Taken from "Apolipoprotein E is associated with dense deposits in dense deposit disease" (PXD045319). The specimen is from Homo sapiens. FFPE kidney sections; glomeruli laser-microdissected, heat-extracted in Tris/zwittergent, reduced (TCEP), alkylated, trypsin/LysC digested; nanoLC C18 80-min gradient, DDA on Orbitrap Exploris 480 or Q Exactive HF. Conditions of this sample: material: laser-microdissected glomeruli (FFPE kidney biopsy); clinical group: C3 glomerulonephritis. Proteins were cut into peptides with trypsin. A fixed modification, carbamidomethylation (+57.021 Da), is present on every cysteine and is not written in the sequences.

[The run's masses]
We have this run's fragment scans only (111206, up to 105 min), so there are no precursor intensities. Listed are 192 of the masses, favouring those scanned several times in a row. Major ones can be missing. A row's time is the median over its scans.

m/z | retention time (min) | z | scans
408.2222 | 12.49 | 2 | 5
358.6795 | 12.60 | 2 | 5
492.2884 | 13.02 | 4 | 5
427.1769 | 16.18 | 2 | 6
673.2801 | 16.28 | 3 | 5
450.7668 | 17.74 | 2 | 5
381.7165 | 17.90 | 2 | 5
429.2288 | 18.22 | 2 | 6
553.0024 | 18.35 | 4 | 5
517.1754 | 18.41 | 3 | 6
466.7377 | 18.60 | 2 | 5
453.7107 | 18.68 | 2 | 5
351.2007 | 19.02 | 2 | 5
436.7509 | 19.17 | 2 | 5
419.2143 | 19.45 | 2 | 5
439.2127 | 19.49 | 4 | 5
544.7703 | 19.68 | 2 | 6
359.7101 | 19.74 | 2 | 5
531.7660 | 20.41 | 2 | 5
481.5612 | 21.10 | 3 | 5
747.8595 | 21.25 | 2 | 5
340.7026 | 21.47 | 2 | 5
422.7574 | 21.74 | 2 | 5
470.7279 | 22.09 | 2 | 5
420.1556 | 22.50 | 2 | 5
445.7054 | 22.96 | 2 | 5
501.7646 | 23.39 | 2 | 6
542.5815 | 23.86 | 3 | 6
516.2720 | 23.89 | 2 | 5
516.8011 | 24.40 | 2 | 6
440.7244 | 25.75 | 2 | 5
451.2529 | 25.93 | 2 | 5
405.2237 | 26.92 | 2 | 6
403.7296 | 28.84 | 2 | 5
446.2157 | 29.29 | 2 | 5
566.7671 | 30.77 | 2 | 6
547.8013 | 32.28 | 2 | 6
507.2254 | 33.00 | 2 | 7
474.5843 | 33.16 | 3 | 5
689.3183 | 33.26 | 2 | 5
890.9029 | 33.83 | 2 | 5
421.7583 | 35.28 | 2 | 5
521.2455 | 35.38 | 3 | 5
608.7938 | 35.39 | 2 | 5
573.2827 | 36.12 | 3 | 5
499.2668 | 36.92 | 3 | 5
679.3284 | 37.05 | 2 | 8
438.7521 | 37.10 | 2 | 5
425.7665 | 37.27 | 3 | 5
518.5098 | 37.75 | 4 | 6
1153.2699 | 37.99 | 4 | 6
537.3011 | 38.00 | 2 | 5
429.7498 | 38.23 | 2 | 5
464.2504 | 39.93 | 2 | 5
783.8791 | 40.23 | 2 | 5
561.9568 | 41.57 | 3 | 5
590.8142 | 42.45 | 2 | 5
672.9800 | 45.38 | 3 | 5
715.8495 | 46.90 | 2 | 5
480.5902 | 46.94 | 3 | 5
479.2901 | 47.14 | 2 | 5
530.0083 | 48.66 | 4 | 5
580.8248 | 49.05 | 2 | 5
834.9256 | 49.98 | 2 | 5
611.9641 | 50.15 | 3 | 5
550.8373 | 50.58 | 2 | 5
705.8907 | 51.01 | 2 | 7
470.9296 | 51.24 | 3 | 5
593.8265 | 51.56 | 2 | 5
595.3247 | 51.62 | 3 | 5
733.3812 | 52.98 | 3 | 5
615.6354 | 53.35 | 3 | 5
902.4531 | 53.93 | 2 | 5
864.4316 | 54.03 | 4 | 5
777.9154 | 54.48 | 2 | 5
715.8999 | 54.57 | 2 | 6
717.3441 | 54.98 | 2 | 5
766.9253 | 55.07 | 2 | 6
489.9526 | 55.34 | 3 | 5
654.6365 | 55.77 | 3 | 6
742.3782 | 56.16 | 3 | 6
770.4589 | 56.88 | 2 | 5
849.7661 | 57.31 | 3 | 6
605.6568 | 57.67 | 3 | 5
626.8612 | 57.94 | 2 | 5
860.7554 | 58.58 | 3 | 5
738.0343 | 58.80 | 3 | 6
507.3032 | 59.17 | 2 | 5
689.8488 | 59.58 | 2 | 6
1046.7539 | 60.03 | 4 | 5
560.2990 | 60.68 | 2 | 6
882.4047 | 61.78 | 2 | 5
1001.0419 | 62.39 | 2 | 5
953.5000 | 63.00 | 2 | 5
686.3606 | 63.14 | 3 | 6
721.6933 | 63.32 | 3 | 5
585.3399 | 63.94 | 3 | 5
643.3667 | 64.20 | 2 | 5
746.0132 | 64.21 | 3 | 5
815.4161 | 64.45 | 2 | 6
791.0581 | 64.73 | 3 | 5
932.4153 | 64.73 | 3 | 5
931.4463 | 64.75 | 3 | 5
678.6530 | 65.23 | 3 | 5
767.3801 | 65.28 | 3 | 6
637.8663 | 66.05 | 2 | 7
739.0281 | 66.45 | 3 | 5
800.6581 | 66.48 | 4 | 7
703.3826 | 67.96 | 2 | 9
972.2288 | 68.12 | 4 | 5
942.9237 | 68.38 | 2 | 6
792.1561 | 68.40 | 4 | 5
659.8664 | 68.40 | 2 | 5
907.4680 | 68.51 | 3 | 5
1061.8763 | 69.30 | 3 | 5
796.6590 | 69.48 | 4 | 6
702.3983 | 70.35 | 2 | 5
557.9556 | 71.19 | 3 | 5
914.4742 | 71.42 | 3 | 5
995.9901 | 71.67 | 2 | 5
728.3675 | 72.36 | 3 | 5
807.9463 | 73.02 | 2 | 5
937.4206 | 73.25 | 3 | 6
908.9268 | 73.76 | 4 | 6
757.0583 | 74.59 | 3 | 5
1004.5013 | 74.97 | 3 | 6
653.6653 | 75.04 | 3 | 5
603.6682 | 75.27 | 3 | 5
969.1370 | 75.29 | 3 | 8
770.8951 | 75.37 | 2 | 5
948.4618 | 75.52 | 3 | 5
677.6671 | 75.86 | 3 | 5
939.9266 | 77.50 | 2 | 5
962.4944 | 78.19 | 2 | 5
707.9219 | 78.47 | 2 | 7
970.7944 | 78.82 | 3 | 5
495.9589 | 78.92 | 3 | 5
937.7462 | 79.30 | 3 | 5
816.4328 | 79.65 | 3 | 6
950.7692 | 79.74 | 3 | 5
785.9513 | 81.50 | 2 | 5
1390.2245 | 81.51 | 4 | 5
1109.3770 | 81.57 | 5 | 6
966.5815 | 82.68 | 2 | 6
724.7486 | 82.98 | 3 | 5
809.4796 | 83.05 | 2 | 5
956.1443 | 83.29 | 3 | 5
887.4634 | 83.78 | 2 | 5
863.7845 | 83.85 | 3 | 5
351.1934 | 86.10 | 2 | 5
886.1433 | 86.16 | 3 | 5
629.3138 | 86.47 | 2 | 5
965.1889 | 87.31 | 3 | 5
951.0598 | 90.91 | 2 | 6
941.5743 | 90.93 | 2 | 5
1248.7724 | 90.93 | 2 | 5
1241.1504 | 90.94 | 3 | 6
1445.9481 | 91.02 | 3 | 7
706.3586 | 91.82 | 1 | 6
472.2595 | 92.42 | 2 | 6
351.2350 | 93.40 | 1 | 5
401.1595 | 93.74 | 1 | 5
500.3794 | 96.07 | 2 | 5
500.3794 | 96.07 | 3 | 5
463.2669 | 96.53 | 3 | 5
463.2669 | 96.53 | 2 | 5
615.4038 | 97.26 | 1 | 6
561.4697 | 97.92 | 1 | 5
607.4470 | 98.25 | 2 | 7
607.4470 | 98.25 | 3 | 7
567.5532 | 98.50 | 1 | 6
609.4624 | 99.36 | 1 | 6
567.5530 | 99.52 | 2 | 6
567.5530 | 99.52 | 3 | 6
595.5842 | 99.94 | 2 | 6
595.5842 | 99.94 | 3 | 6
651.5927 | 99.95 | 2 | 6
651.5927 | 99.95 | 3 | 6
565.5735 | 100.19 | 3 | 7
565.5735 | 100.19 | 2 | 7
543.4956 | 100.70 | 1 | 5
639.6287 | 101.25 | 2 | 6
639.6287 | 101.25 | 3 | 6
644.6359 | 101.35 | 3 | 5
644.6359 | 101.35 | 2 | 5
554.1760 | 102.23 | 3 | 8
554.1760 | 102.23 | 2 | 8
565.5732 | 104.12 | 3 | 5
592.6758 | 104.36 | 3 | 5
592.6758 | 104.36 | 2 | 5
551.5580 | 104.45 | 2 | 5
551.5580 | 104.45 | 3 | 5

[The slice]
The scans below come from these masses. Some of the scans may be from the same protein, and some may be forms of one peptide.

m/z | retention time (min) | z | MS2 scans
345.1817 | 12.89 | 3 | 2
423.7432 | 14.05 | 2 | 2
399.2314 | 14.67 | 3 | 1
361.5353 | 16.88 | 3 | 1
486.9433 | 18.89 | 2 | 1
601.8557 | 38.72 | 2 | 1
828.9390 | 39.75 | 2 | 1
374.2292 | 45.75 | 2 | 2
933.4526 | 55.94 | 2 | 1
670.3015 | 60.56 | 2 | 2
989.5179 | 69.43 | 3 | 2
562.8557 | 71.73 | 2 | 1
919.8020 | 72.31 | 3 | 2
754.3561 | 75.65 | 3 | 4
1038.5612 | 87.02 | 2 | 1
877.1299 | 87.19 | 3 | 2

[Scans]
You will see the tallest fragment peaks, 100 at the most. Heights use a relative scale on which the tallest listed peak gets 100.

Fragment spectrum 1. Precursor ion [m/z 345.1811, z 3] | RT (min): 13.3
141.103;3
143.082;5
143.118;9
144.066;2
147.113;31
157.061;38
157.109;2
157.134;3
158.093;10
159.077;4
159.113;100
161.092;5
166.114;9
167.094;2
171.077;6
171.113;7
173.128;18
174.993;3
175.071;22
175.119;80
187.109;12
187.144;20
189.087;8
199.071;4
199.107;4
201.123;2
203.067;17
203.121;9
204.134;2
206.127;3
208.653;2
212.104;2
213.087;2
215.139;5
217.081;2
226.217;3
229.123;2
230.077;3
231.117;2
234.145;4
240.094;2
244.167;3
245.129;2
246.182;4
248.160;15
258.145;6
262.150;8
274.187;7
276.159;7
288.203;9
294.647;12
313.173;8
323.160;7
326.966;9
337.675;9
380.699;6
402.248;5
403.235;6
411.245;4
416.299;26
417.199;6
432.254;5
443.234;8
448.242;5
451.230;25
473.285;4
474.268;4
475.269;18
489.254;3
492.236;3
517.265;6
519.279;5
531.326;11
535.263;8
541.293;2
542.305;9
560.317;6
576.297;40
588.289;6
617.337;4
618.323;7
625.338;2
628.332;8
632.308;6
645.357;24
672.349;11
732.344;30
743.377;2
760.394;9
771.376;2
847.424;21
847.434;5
Best candidate: SVSDNDIRK
Match confidence: 0.98
From: Transitional endoplasmic reticulum ATPase (VCP, P55072)
Interpreted peaks: [(159.113, "a2"), (147.113, "y1"), (416.299, "y3"), (847.424, "y7"), (187.109, "b2"), (531.326, "y4"), (760.394, "y6"), (380.699, "y6++"), (517.265, "p++"), (208.653, "y3++"), (743.377, "y6-NH3")]

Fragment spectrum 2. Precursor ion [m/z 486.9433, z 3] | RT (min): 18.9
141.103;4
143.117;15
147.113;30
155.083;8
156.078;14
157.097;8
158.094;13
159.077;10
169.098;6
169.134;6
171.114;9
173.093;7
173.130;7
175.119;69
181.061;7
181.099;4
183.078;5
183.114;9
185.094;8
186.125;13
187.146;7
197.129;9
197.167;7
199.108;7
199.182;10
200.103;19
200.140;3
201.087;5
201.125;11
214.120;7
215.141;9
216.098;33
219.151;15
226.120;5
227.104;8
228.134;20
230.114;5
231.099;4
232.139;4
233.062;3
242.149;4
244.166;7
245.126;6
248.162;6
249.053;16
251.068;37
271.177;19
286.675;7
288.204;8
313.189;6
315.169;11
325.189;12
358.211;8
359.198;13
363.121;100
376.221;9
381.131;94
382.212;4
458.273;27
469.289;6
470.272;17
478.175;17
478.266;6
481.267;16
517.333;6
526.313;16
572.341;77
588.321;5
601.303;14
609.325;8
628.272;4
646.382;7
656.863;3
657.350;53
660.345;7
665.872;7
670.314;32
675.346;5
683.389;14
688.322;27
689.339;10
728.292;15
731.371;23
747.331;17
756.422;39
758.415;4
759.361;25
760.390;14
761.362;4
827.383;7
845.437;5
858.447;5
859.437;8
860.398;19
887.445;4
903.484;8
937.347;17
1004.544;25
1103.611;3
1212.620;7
Best candidate: KLNVTEQEK[+14.0157]IDK
Match confidence: 0.80
Competing matches: KLNVTEQEKID[+14.0157]K [0.10]
The fragments leave the site open.
From: Alpha-enolase (ENO1, P06733)
Interpreted peaks (first sequence): [(657.350, "y11-NH3++"), (756.422, "y6-H2O"), (147.113, "y1"), (1004.544, "y8"), (481.267, "p-NH3+++"), (219.151, "b4-H2O++"), (609.325, "y10++"), (903.484, "y7"), (665.872, "y11++"), (646.382, "y5"), (517.333, "y4"), (656.863, "b11++"), (1103.611, "y9")]

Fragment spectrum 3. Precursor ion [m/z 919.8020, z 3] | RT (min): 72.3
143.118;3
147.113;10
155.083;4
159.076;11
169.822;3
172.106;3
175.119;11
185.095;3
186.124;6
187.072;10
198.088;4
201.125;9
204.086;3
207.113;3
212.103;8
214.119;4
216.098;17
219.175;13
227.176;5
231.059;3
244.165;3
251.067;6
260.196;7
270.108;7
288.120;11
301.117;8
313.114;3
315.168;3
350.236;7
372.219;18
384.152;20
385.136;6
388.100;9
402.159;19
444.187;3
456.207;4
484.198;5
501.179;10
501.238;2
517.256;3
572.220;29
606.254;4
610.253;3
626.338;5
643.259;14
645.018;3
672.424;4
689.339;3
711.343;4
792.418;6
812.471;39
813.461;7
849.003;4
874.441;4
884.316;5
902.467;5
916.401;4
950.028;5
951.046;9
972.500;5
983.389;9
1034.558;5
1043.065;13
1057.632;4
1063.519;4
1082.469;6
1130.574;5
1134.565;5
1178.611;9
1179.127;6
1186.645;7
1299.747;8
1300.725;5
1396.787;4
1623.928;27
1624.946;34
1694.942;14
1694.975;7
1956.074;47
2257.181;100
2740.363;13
Best candidate: DATNVGDEGGFAPNILENK[+14.0157]EGLELLK
Match confidence: 0.75
Competing matches: DATNVGDEGGFAPNILENKE[+14.0157]GLELLK [0.10]
The fragments leave the site open.
From: Alpha-enolase (ENO1, P06733)
Interpreted peaks (first sequence): [(2257.181, "y21"), (1956.074, "y18"), (812.471, "y14++"), (1623.928, "y14"), (384.152, "b4-H2O"), (402.159, "b4"), (216.098, "internal TN"), (1043.065, "y19++"), (159.076, "a2"), (288.120, "b3"), (187.072, "b2"), (147.113, "y1"), (1178.611, "y22++"), (1299.747, "y11"), (212.103, "internal PN"), (1694.975, "y15"), (260.196, "y2"), (1186.645, "y10"), (270.108, "b3-H2O"), (186.124, "internal NV-CO"), (385.136, "b4-NH3"), (950.028, "y17++"), (1034.558, "y19-NH3++"), (484.198, "b5-NH3"), (227.176, "internal IL"), (1057.632, "y9"), (198.088, "internal TN-H2O"), (672.424, "y6"), (214.119, "internal NV"), (315.168, "internal TNV"), (501.238, "b5")]

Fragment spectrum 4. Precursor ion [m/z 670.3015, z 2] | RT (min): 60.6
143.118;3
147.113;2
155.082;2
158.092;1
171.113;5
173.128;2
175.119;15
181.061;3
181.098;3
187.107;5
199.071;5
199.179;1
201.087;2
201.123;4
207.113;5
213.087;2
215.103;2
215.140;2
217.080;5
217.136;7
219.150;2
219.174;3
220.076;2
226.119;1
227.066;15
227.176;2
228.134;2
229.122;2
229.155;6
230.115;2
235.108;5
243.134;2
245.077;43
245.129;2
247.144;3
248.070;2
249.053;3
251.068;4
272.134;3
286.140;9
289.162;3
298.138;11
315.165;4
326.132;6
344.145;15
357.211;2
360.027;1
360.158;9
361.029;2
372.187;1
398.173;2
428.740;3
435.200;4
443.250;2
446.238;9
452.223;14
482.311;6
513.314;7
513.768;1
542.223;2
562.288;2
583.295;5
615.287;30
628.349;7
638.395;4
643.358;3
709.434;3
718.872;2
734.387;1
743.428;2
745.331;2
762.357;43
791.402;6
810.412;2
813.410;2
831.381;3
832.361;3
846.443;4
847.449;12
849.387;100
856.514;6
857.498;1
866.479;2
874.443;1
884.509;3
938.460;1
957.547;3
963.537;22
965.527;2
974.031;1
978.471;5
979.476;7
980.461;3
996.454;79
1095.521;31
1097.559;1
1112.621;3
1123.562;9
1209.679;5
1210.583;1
Best candidate: EDVFSFYYNR
Match confidence: 0.99
From: Renin (REN, P00797)
Interpreted peaks: [(849.387, "y6"), (996.454, "y7"), (245.077, "b2"), (762.357, "y5"), (1095.521, "y8"), (615.287, "y4"), (344.145, "b3"), (175.119, "y1"), (227.066, "b2-H2O"), (452.223, "y3"), (326.132, "b3-H2O"), (187.107, "internal DV-CO"), (217.080, "a2"), (235.108, "internal FS"), (207.113, "internal FS-CO"), (435.200, "y3-NH3"), (831.381, "y6-H2O"), (272.134, "y2-NH3"), (289.162, "y2"), (832.361, "y6-NH3"), (247.144, "internal VF"), (215.103, "internal DV"), (219.150, "internal VF-CO"), (745.331, "y5-NH3"), (398.173, "internal SFY"), (158.092, "y1-NH3")]
Apparently also in the isolation window: LGGSAVISLEGKPL, 2+, precursor 670.89. Ions: b2 171.113, b3 228.134, y2 229.155, b4 315.165, y7 743.428, y8 856.514, b13 1209.679

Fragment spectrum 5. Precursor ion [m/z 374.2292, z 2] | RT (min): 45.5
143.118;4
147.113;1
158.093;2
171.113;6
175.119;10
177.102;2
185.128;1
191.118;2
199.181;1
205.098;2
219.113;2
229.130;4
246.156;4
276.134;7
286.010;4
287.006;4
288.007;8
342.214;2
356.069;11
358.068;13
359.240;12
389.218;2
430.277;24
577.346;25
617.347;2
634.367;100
Best candidate: IGFALAR
Match confidence: 0.70
Competing matches: IGFAIAR [0.25]
Mass alone cannot separate the I and L versions.
From: Renin (REN, P00797) (or a close relative)
Interpreted peaks (first sequence): [(634.367, "y6"), (577.346, "y5"), (430.277, "y4"), (359.240, "y3"), (175.119, "y1"), (276.134, "internal GFA"), (171.113, "b2"), (229.130, "y2-NH3"), (143.118, "a2"), (246.156, "y2"), (191.118, "internal FA-CO"), (177.102, "internal GF-CO"), (342.214, "y3-NH3"), (158.093, "y1-NH3"), (389.218, "b4"), (219.113, "internal FA"), (205.098, "internal GF"), (185.128, "internal AL")]

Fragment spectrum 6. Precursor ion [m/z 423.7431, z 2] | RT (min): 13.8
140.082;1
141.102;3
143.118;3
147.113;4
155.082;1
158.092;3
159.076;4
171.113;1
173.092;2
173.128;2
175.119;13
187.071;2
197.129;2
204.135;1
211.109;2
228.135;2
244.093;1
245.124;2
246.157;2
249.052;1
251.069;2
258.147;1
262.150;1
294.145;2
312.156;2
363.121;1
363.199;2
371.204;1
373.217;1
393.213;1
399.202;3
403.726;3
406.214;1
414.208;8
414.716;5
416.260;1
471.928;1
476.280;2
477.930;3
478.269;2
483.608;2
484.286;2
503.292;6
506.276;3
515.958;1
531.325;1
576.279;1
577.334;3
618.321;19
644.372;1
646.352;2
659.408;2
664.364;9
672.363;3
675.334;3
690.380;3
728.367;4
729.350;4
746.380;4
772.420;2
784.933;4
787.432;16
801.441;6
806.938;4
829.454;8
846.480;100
Best candidate: AER[+14.0157]LTSR
Match confidence: 0.20
Competing matches: AE[+14.0157]RLTSR [0.20]
The fragments leave the site open.
From: Telomerase reverse transcriptase (TERT, O14746), if the peptide is right
Interpreted peaks (first sequence): [(846.480, "p"), (175.119, "y1"), (672.363, "b6"), (158.092, "y1-NH3"), (245.124, "y2-NH3"), (173.092, "a2"), (476.280, "y4"), (363.199, "y3"), (484.286, "b4"), (371.204, "b3"), (644.372, "a6"), (262.150, "y2")]

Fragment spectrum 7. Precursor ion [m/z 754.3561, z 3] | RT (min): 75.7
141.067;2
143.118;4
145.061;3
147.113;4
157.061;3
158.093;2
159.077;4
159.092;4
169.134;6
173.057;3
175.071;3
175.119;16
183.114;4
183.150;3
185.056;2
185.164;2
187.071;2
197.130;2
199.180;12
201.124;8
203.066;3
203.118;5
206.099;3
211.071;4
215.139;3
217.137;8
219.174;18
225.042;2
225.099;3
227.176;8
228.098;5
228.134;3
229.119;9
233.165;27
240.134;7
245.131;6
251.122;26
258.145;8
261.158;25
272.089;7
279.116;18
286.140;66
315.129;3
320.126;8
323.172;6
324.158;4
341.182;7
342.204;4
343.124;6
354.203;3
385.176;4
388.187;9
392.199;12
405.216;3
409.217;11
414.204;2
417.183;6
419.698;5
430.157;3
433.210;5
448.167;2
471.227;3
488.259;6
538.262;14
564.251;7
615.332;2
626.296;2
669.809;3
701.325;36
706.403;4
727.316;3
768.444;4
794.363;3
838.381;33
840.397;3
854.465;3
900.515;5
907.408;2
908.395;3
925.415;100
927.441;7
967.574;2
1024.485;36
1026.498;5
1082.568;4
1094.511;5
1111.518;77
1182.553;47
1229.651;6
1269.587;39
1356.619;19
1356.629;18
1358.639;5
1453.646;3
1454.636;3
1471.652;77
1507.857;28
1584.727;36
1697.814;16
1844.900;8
Best candidate: GDLMFLLDSSASVSHYEFSR
Match confidence: 0.99
From: von Willebrand factor A domain-containing protein 1 (VWA1, Q6PCB0)
Interpreted peaks: [(925.415, "y7"), (1471.652, "y13"), (1111.518, "y9"), (286.140, "b3"), (1182.553, "y10"), (1269.587, "y11"), (1024.485, "y8"), (701.325, "y5"), (1584.727, "y14"), (838.381, "y6"), (233.165, "internal FL-CO"), (251.122, "internal MF-CO"), (261.158, "internal FL"), (1356.619, "y12"), (279.116, "internal MF"), (175.119, "y1"), (1697.814, "y15"), (538.262, "y4"), (392.199, "y3-NH3"), (199.180, "internal LL-CO"), (409.217, "y3"), (229.119, "internal DL"), (217.137, "internal LM-CO"), (258.145, "a3"), (1844.900, "y16"), (201.124, "internal DL-CO"), (227.176, "internal LL"), (564.251, "b5"), (245.131, "internal LM"), (417.183, "b4"), (419.698, "y6++"), (159.077, "internal SA"), (342.204, "internal LLD"), (840.397, "y15-H2O++"), (173.057, "b2"), (203.066, "internal DS"), (157.061, "internal SS-H2O"), (145.061, "a2"), (908.395, "y7-NH3"), (225.099, "internal SH"), (669.809, "y12-H2O++"), (175.071, "internal SS"), (727.316, "y13-H2O++"), (1454.636, "y13-NH3"), (1453.646, "y13-H2O"), (907.408, "y7-H2O"), (626.296, "y11-H2O++"), (158.093, "y1-NH3"), (185.056, "internal DS-H2O"), (141.067, "internal SA-H2O")]

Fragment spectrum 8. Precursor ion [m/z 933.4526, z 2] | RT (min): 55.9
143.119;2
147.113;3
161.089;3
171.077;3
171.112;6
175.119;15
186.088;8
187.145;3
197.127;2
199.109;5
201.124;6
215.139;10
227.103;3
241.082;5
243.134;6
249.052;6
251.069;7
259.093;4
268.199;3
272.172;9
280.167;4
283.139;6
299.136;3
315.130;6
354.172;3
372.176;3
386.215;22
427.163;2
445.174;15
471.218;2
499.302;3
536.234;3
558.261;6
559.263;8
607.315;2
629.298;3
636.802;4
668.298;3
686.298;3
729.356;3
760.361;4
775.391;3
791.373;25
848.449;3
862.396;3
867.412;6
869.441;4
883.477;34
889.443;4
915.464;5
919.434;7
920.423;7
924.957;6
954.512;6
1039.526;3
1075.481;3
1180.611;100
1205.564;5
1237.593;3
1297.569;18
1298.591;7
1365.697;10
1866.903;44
Best candidate: EIEEGQPEAPWTLPGGR
Match confidence: 0.95
From: Protein scribble homolog (SCRIB, Q14160)
Interpreted peaks: [(1180.611, "y11"), (883.477, "y8"), (386.215, "y4"), (175.119, "y1"), (1365.697, "y13"), (215.139, "a2"), (186.088, "internal GQ"), (954.512, "y9"), (315.130, "internal EGQ"), (243.134, "b2"), (283.139, "internal GQP"), (199.109, "internal PE-CO"), (241.082, "internal EE-H2O"), (259.093, "internal EE"), (372.176, "b3"), (686.298, "b6"), (499.302, "y5"), (227.103, "internal PE")]

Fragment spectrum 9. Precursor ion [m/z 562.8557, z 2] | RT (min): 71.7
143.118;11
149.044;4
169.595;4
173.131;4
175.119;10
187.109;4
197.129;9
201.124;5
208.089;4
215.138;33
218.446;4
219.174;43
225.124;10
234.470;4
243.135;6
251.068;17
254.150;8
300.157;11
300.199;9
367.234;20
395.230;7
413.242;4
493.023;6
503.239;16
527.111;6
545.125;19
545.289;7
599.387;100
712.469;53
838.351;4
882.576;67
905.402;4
Best candidate: ELGIIPTIIR
Match confidence: 0.99
From: Probable aminopeptidase NPEPL1 (NPEPL1, Q8NDH3)
Interpreted peaks: [(599.387, "y5"), (882.576, "y8"), (712.469, "y6"), (215.138, "a2"), (300.157, "b3"), (175.119, "y1"), (225.124, "b2-H2O"), (300.199, "y5++"), (395.230, "b4-H2O"), (243.135, "b2"), (413.242, "b4")]

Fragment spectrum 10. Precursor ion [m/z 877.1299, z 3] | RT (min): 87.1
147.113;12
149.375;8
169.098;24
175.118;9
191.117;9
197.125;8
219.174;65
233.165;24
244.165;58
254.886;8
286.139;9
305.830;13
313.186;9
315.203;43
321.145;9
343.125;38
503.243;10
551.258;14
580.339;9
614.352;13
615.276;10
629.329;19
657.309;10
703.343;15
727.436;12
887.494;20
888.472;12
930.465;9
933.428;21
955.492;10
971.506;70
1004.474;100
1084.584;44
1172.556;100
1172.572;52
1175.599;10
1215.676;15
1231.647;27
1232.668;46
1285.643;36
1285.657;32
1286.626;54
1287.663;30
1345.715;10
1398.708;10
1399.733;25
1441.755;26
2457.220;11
Best candidate: AFEEAEK[+14.0157]NAPAIIFIDELDAIAPK
Match confidence: 0.60
Competing matches: AFEE[+14.0157]AEKNAPAIIFIDELDAIAPK [0.10]; AFEEAE[+14.0157]KNAPAIIFIDELDAIAPK [0.10]; AFE[+14.0157]EAEKNAPAIIFIDELDAIAPK [0.10]
The fragments leave the site open.
From: Transitional endoplasmic reticulum ATPase (VCP, P55072)
Interpreted peaks (first sequence): [(1004.474, "b9"), (1172.556, "b11"), (971.506, "y9"), (244.165, "y2"), (1084.584, "y10"), (315.203, "y3"), (1285.643, "b12"), (1231.647, "y11"), (169.098, "internal AP"), (933.428, "b8"), (551.258, "b10++"), (614.352, "y6"), (727.436, "y7"), (147.113, "y1"), (1398.708, "b13"), (191.117, "a2")]

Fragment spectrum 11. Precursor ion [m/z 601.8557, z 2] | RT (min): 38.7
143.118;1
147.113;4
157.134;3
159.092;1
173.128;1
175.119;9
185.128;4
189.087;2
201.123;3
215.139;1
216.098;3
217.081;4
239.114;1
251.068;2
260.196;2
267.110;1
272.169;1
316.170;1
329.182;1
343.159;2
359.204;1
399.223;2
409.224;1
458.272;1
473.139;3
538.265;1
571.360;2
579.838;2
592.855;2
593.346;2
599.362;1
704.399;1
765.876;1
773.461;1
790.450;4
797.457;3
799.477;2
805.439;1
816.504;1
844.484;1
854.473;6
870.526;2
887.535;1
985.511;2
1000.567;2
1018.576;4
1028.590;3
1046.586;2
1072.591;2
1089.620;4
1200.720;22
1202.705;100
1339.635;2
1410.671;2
Best candidate: IAMATVTALRR
Match confidence: 0.99
From: Fructose-bisphosphate aldolase A (ALDOA, P04075) (or a close relative)
Interpreted peaks: [(1202.705, "p"), (175.119, "y1"), (854.473, "b9-H2O"), (185.128, "b2"), (1089.620, "y10"), (1018.576, "y9"), (1028.590, "b10"), (157.134, "a2"), (592.855, "p-H2O++"), (593.346, "p-NH3++"), (1000.567, "y9-H2O"), (799.477, "y7-NH3"), (1072.591, "y10-NH3"), (316.170, "b3"), (887.535, "y8"), (599.362, "y5-NH3"), (816.504, "y7")]

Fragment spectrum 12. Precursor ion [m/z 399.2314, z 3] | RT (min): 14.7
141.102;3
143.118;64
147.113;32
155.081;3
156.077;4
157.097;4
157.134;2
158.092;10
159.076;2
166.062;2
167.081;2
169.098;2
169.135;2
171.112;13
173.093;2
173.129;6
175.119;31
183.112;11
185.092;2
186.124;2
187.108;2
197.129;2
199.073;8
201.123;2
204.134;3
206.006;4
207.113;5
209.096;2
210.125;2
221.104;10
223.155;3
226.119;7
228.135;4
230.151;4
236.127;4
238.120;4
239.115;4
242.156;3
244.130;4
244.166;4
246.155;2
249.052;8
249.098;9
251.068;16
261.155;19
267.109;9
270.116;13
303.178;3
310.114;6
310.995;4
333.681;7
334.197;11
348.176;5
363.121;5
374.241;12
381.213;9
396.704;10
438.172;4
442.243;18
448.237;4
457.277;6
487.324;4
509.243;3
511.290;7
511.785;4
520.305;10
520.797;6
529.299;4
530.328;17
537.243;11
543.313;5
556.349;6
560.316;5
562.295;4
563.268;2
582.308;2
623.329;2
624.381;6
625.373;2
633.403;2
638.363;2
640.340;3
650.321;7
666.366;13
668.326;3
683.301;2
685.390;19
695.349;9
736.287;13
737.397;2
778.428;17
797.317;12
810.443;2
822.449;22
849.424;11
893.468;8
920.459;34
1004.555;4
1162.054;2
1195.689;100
Best candidate: GVSK[+14.0157]AVEHINK
Match confidence: 0.90
From: Alpha-enolase (ENO1, P06733)
Interpreted peaks: [(147.113, "y1"), (822.449, "b8"), (261.155, "y2"), (685.390, "b7"), (374.241, "y3"), (334.197, "b7-H2O++"), (520.305, "y9++"), (511.290, "y4"), (226.119, "b3-H2O"), (556.349, "b6"), (457.277, "b5"), (157.097, "b2"), (511.785, "y9-NH3++"), (244.130, "b3"), (640.340, "y5"), (810.443, "y7")]

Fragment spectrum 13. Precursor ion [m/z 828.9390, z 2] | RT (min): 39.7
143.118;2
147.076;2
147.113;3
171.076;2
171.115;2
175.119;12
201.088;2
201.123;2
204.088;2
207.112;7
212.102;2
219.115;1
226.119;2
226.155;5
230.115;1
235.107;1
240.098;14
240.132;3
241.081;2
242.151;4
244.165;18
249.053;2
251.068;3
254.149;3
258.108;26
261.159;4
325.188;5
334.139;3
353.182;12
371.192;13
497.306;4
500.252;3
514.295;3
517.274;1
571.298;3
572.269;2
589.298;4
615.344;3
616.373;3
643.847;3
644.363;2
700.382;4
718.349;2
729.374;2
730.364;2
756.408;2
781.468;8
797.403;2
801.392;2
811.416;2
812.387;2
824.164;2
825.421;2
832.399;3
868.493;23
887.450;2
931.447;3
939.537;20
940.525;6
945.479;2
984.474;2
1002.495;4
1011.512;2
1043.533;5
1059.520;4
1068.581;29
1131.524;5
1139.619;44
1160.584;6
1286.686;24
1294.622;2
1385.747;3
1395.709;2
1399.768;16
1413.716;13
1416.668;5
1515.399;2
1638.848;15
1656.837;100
Best candidate: EQLFAEASGARPGVPK
Match confidence: 0.99
From: von Willebrand factor A domain-containing protein 1 (VWA1, Q6PCB0)
Interpreted peaks: [(1139.619, "y12"), (1068.581, "y11"), (258.108, "b2"), (1286.686, "y13"), (868.493, "y9"), (939.537, "y10"), (244.165, "y2"), (1399.768, "y14"), (240.098, "b2-H2O"), (1413.716, "b14"), (371.192, "b3"), (353.182, "b3-H2O"), (781.468, "y8"), (226.155, "y2-H2O"), (261.159, "internal LF"), (700.382, "y14++"), (497.306, "y5"), (242.151, "internal QL"), (589.298, "b5"), (643.847, "y13++"), (147.113, "y1"), (500.252, "b4-H2O"), (254.149, "internal PGV"), (1395.709, "b14-H2O"), (241.081, "b2-NH3"), (572.269, "b5-NH3"), (201.088, "internal AE"), (718.349, "b6"), (219.115, "internal FA"), (230.115, "a2")]

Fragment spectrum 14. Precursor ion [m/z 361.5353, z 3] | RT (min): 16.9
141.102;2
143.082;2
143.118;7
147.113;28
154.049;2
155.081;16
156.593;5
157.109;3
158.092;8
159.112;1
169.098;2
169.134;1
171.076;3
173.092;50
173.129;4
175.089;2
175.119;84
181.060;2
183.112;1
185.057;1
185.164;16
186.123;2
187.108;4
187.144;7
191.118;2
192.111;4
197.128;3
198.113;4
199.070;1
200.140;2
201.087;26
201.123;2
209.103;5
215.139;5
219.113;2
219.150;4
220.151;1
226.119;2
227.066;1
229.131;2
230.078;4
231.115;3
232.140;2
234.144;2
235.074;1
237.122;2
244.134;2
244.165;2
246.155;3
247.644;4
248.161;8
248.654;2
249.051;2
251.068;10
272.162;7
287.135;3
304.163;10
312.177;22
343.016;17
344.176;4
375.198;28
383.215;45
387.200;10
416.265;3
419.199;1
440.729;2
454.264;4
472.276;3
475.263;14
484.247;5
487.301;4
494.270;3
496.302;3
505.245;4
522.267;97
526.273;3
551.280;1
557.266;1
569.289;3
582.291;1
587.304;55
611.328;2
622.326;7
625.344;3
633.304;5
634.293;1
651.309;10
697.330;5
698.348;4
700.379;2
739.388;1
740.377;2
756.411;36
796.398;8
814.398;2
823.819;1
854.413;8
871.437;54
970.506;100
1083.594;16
Best candidate: K[+14.0157]ELSDIAHR
Match confidence: 0.90
From: Fructose-bisphosphate aldolase A (ALDOA, P04075)
Interpreted peaks: [(175.119, "y1"), (587.304, "b5"), (383.215, "y3"), (312.177, "y2"), (158.092, "y1-NH3"), (272.162, "b2"), (156.593, "y2++"), (454.264, "b4-H2O"), (192.111, "y3++"), (569.289, "b5-H2O"), (472.276, "b4"), (496.302, "y4"), (157.109, "y1-H2O"), (611.328, "y5"), (244.165, "a2"), (248.654, "y4++")]

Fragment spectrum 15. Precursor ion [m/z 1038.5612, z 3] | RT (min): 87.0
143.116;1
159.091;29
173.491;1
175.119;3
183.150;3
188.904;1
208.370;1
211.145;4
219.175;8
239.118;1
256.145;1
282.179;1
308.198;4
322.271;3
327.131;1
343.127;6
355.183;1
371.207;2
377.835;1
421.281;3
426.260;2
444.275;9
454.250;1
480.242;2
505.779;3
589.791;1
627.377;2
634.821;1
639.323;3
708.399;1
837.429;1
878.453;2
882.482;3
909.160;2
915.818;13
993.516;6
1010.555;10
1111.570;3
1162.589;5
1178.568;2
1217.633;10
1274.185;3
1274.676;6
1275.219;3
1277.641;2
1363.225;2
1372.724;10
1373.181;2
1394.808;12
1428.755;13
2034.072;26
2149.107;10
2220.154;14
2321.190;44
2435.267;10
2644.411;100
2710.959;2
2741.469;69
Best candidate: LAWPPLLTADSGYYVLELVPSAQPGAARR as its M+2 isotope
Match confidence: 0.90
From: von Willebrand factor A domain-containing protein 1 (VWA1, Q6PCB0)
Interpreted peaks: [(2644.411, "y25"), (2741.469, "y26"), (2321.190, "y22"), (159.091, "imm(W)"), (2034.072, "y19"), (2220.154, "y21"), (2149.107, "y20"), (1010.555, "y10"), (1217.633, "y23++"), (993.516, "y10-NH3"), (1274.676, "y24++ isotope"), (211.145, "internal PL"), (308.198, "internal PPL"), (505.779, "y10++"), (421.281, "internal PPLL"), (1274.185, "y24++"), (175.119, "y1"), (183.150, "internal PL-CO"), (371.207, "b3")]

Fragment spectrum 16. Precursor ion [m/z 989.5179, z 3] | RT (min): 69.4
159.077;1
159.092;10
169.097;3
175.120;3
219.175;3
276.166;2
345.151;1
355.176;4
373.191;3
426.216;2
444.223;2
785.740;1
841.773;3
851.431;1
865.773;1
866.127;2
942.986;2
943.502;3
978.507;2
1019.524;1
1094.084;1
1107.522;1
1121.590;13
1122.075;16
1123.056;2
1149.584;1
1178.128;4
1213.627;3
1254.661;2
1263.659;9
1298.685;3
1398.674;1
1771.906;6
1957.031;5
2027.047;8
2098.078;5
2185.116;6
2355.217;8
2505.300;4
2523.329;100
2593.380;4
Best candidate: VSWAPALGSAAALGYHVQFGPLRGGEAQR
Match confidence: 0.90
From: von Willebrand factor A domain-containing protein 1 (VWA1, Q6PCB0)
Interpreted peaks: [(2523.329, "y25"), (1121.590, "y22++"), (159.092, "imm(W)"), (2355.217, "y23"), (2027.047, "y19"), (2185.116, "y21"), (1771.906, "y16"), (2098.078, "y20"), (355.176, "b3-H2O"), (2593.380, "b26"), (2505.300, "y25-H2O"), (1178.128, "y23++"), (1298.685, "y12-NH3"), (373.191, "b3"), (169.097, "b2-H2O"), (1213.627, "y24++"), (175.120, "y1"), (426.216, "b4-H2O"), (444.223, "b4"), (978.507, "y18++"), (942.986, "y17++"), (851.431, "b9-H2O"), (159.077, "internal SA")]

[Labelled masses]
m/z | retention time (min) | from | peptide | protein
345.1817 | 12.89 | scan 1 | SVSDNDIRK | VCP
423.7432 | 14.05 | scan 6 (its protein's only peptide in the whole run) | AER[+14.0157]LTSR (only a guess) | TERT, if the peptide is right (rests on one peptide)
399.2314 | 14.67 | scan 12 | GVSK[+14.0157]AVEHINK | ENO1
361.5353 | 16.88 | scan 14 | K[+14.0157]ELSDIAHR | ALDOA
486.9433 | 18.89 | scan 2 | KLNVTEQEK[+14.0157]IDK (site uncertain) | ENO1
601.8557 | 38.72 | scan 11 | IAMATVTALRR | ALDOA (or a close relative)
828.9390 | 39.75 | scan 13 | EQLFAEASGARPGVPK | VWA1
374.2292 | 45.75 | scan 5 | IGFALAR (I or L uncertain) | REN (or a close relative)
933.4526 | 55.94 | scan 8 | EIEEGQPEAPWTLPGGR | SCRIB
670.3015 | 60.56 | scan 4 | EDVFSFYYNR | REN
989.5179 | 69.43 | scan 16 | VSWAPALGSAAALGYHVQFGPLRGGEAQR | VWA1
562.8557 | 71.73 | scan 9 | ELGIIPTIIR | NPEPL1
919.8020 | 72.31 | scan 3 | DATNVGDEGGFAPNILENK[+14.0157]EGLELLK (site uncertain) | ENO1
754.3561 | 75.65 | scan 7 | GDLMFLLDSSASVSHYEFSR | VWA1
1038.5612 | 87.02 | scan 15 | LAWPPLLTADSGYYVLELVPSAQPGAARR as its M+2 isotope | VWA1
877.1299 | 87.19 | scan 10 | AFEEAEK[+14.0157]NAPAIIFIDELDAIAPK (site uncertain) | VCP

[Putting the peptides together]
- Scans 1 and 10: 2 peptides of Transitional endoplasmic reticulum ATPase (VCP, P55072). These scans cover residues 289-312 and 746-754 of its 806 residues.
- Scans 2, 3 and 12: 3 peptides of Alpha-enolase (ENO1, P06733). These scans cover residues 61-71, 81-92 and 203-228 of its 434 residues.
- Scans 4 and 5: 2 peptides of Renin (REN, P00797). These scans cover residues 221-230 and 400-406 of its 406 residues. 1 of the peptides could also come from a close relative.
- Scans 7, 13, 15 and 16: 4 peptides of von Willebrand factor A domain-containing protein 1 (VWA1, Q6PCB0). These scans cover residues 33-52, 122-137, 230-258 and 350-378 of its 445 residues.
- Scans 11 and 14: 2 peptides of Fructose-bisphosphate aldolase A (ALDOA, P04075). These scans cover residues 14-22 and 249-259 of its 364 residues. 1 of the peptides could also come from a close relative.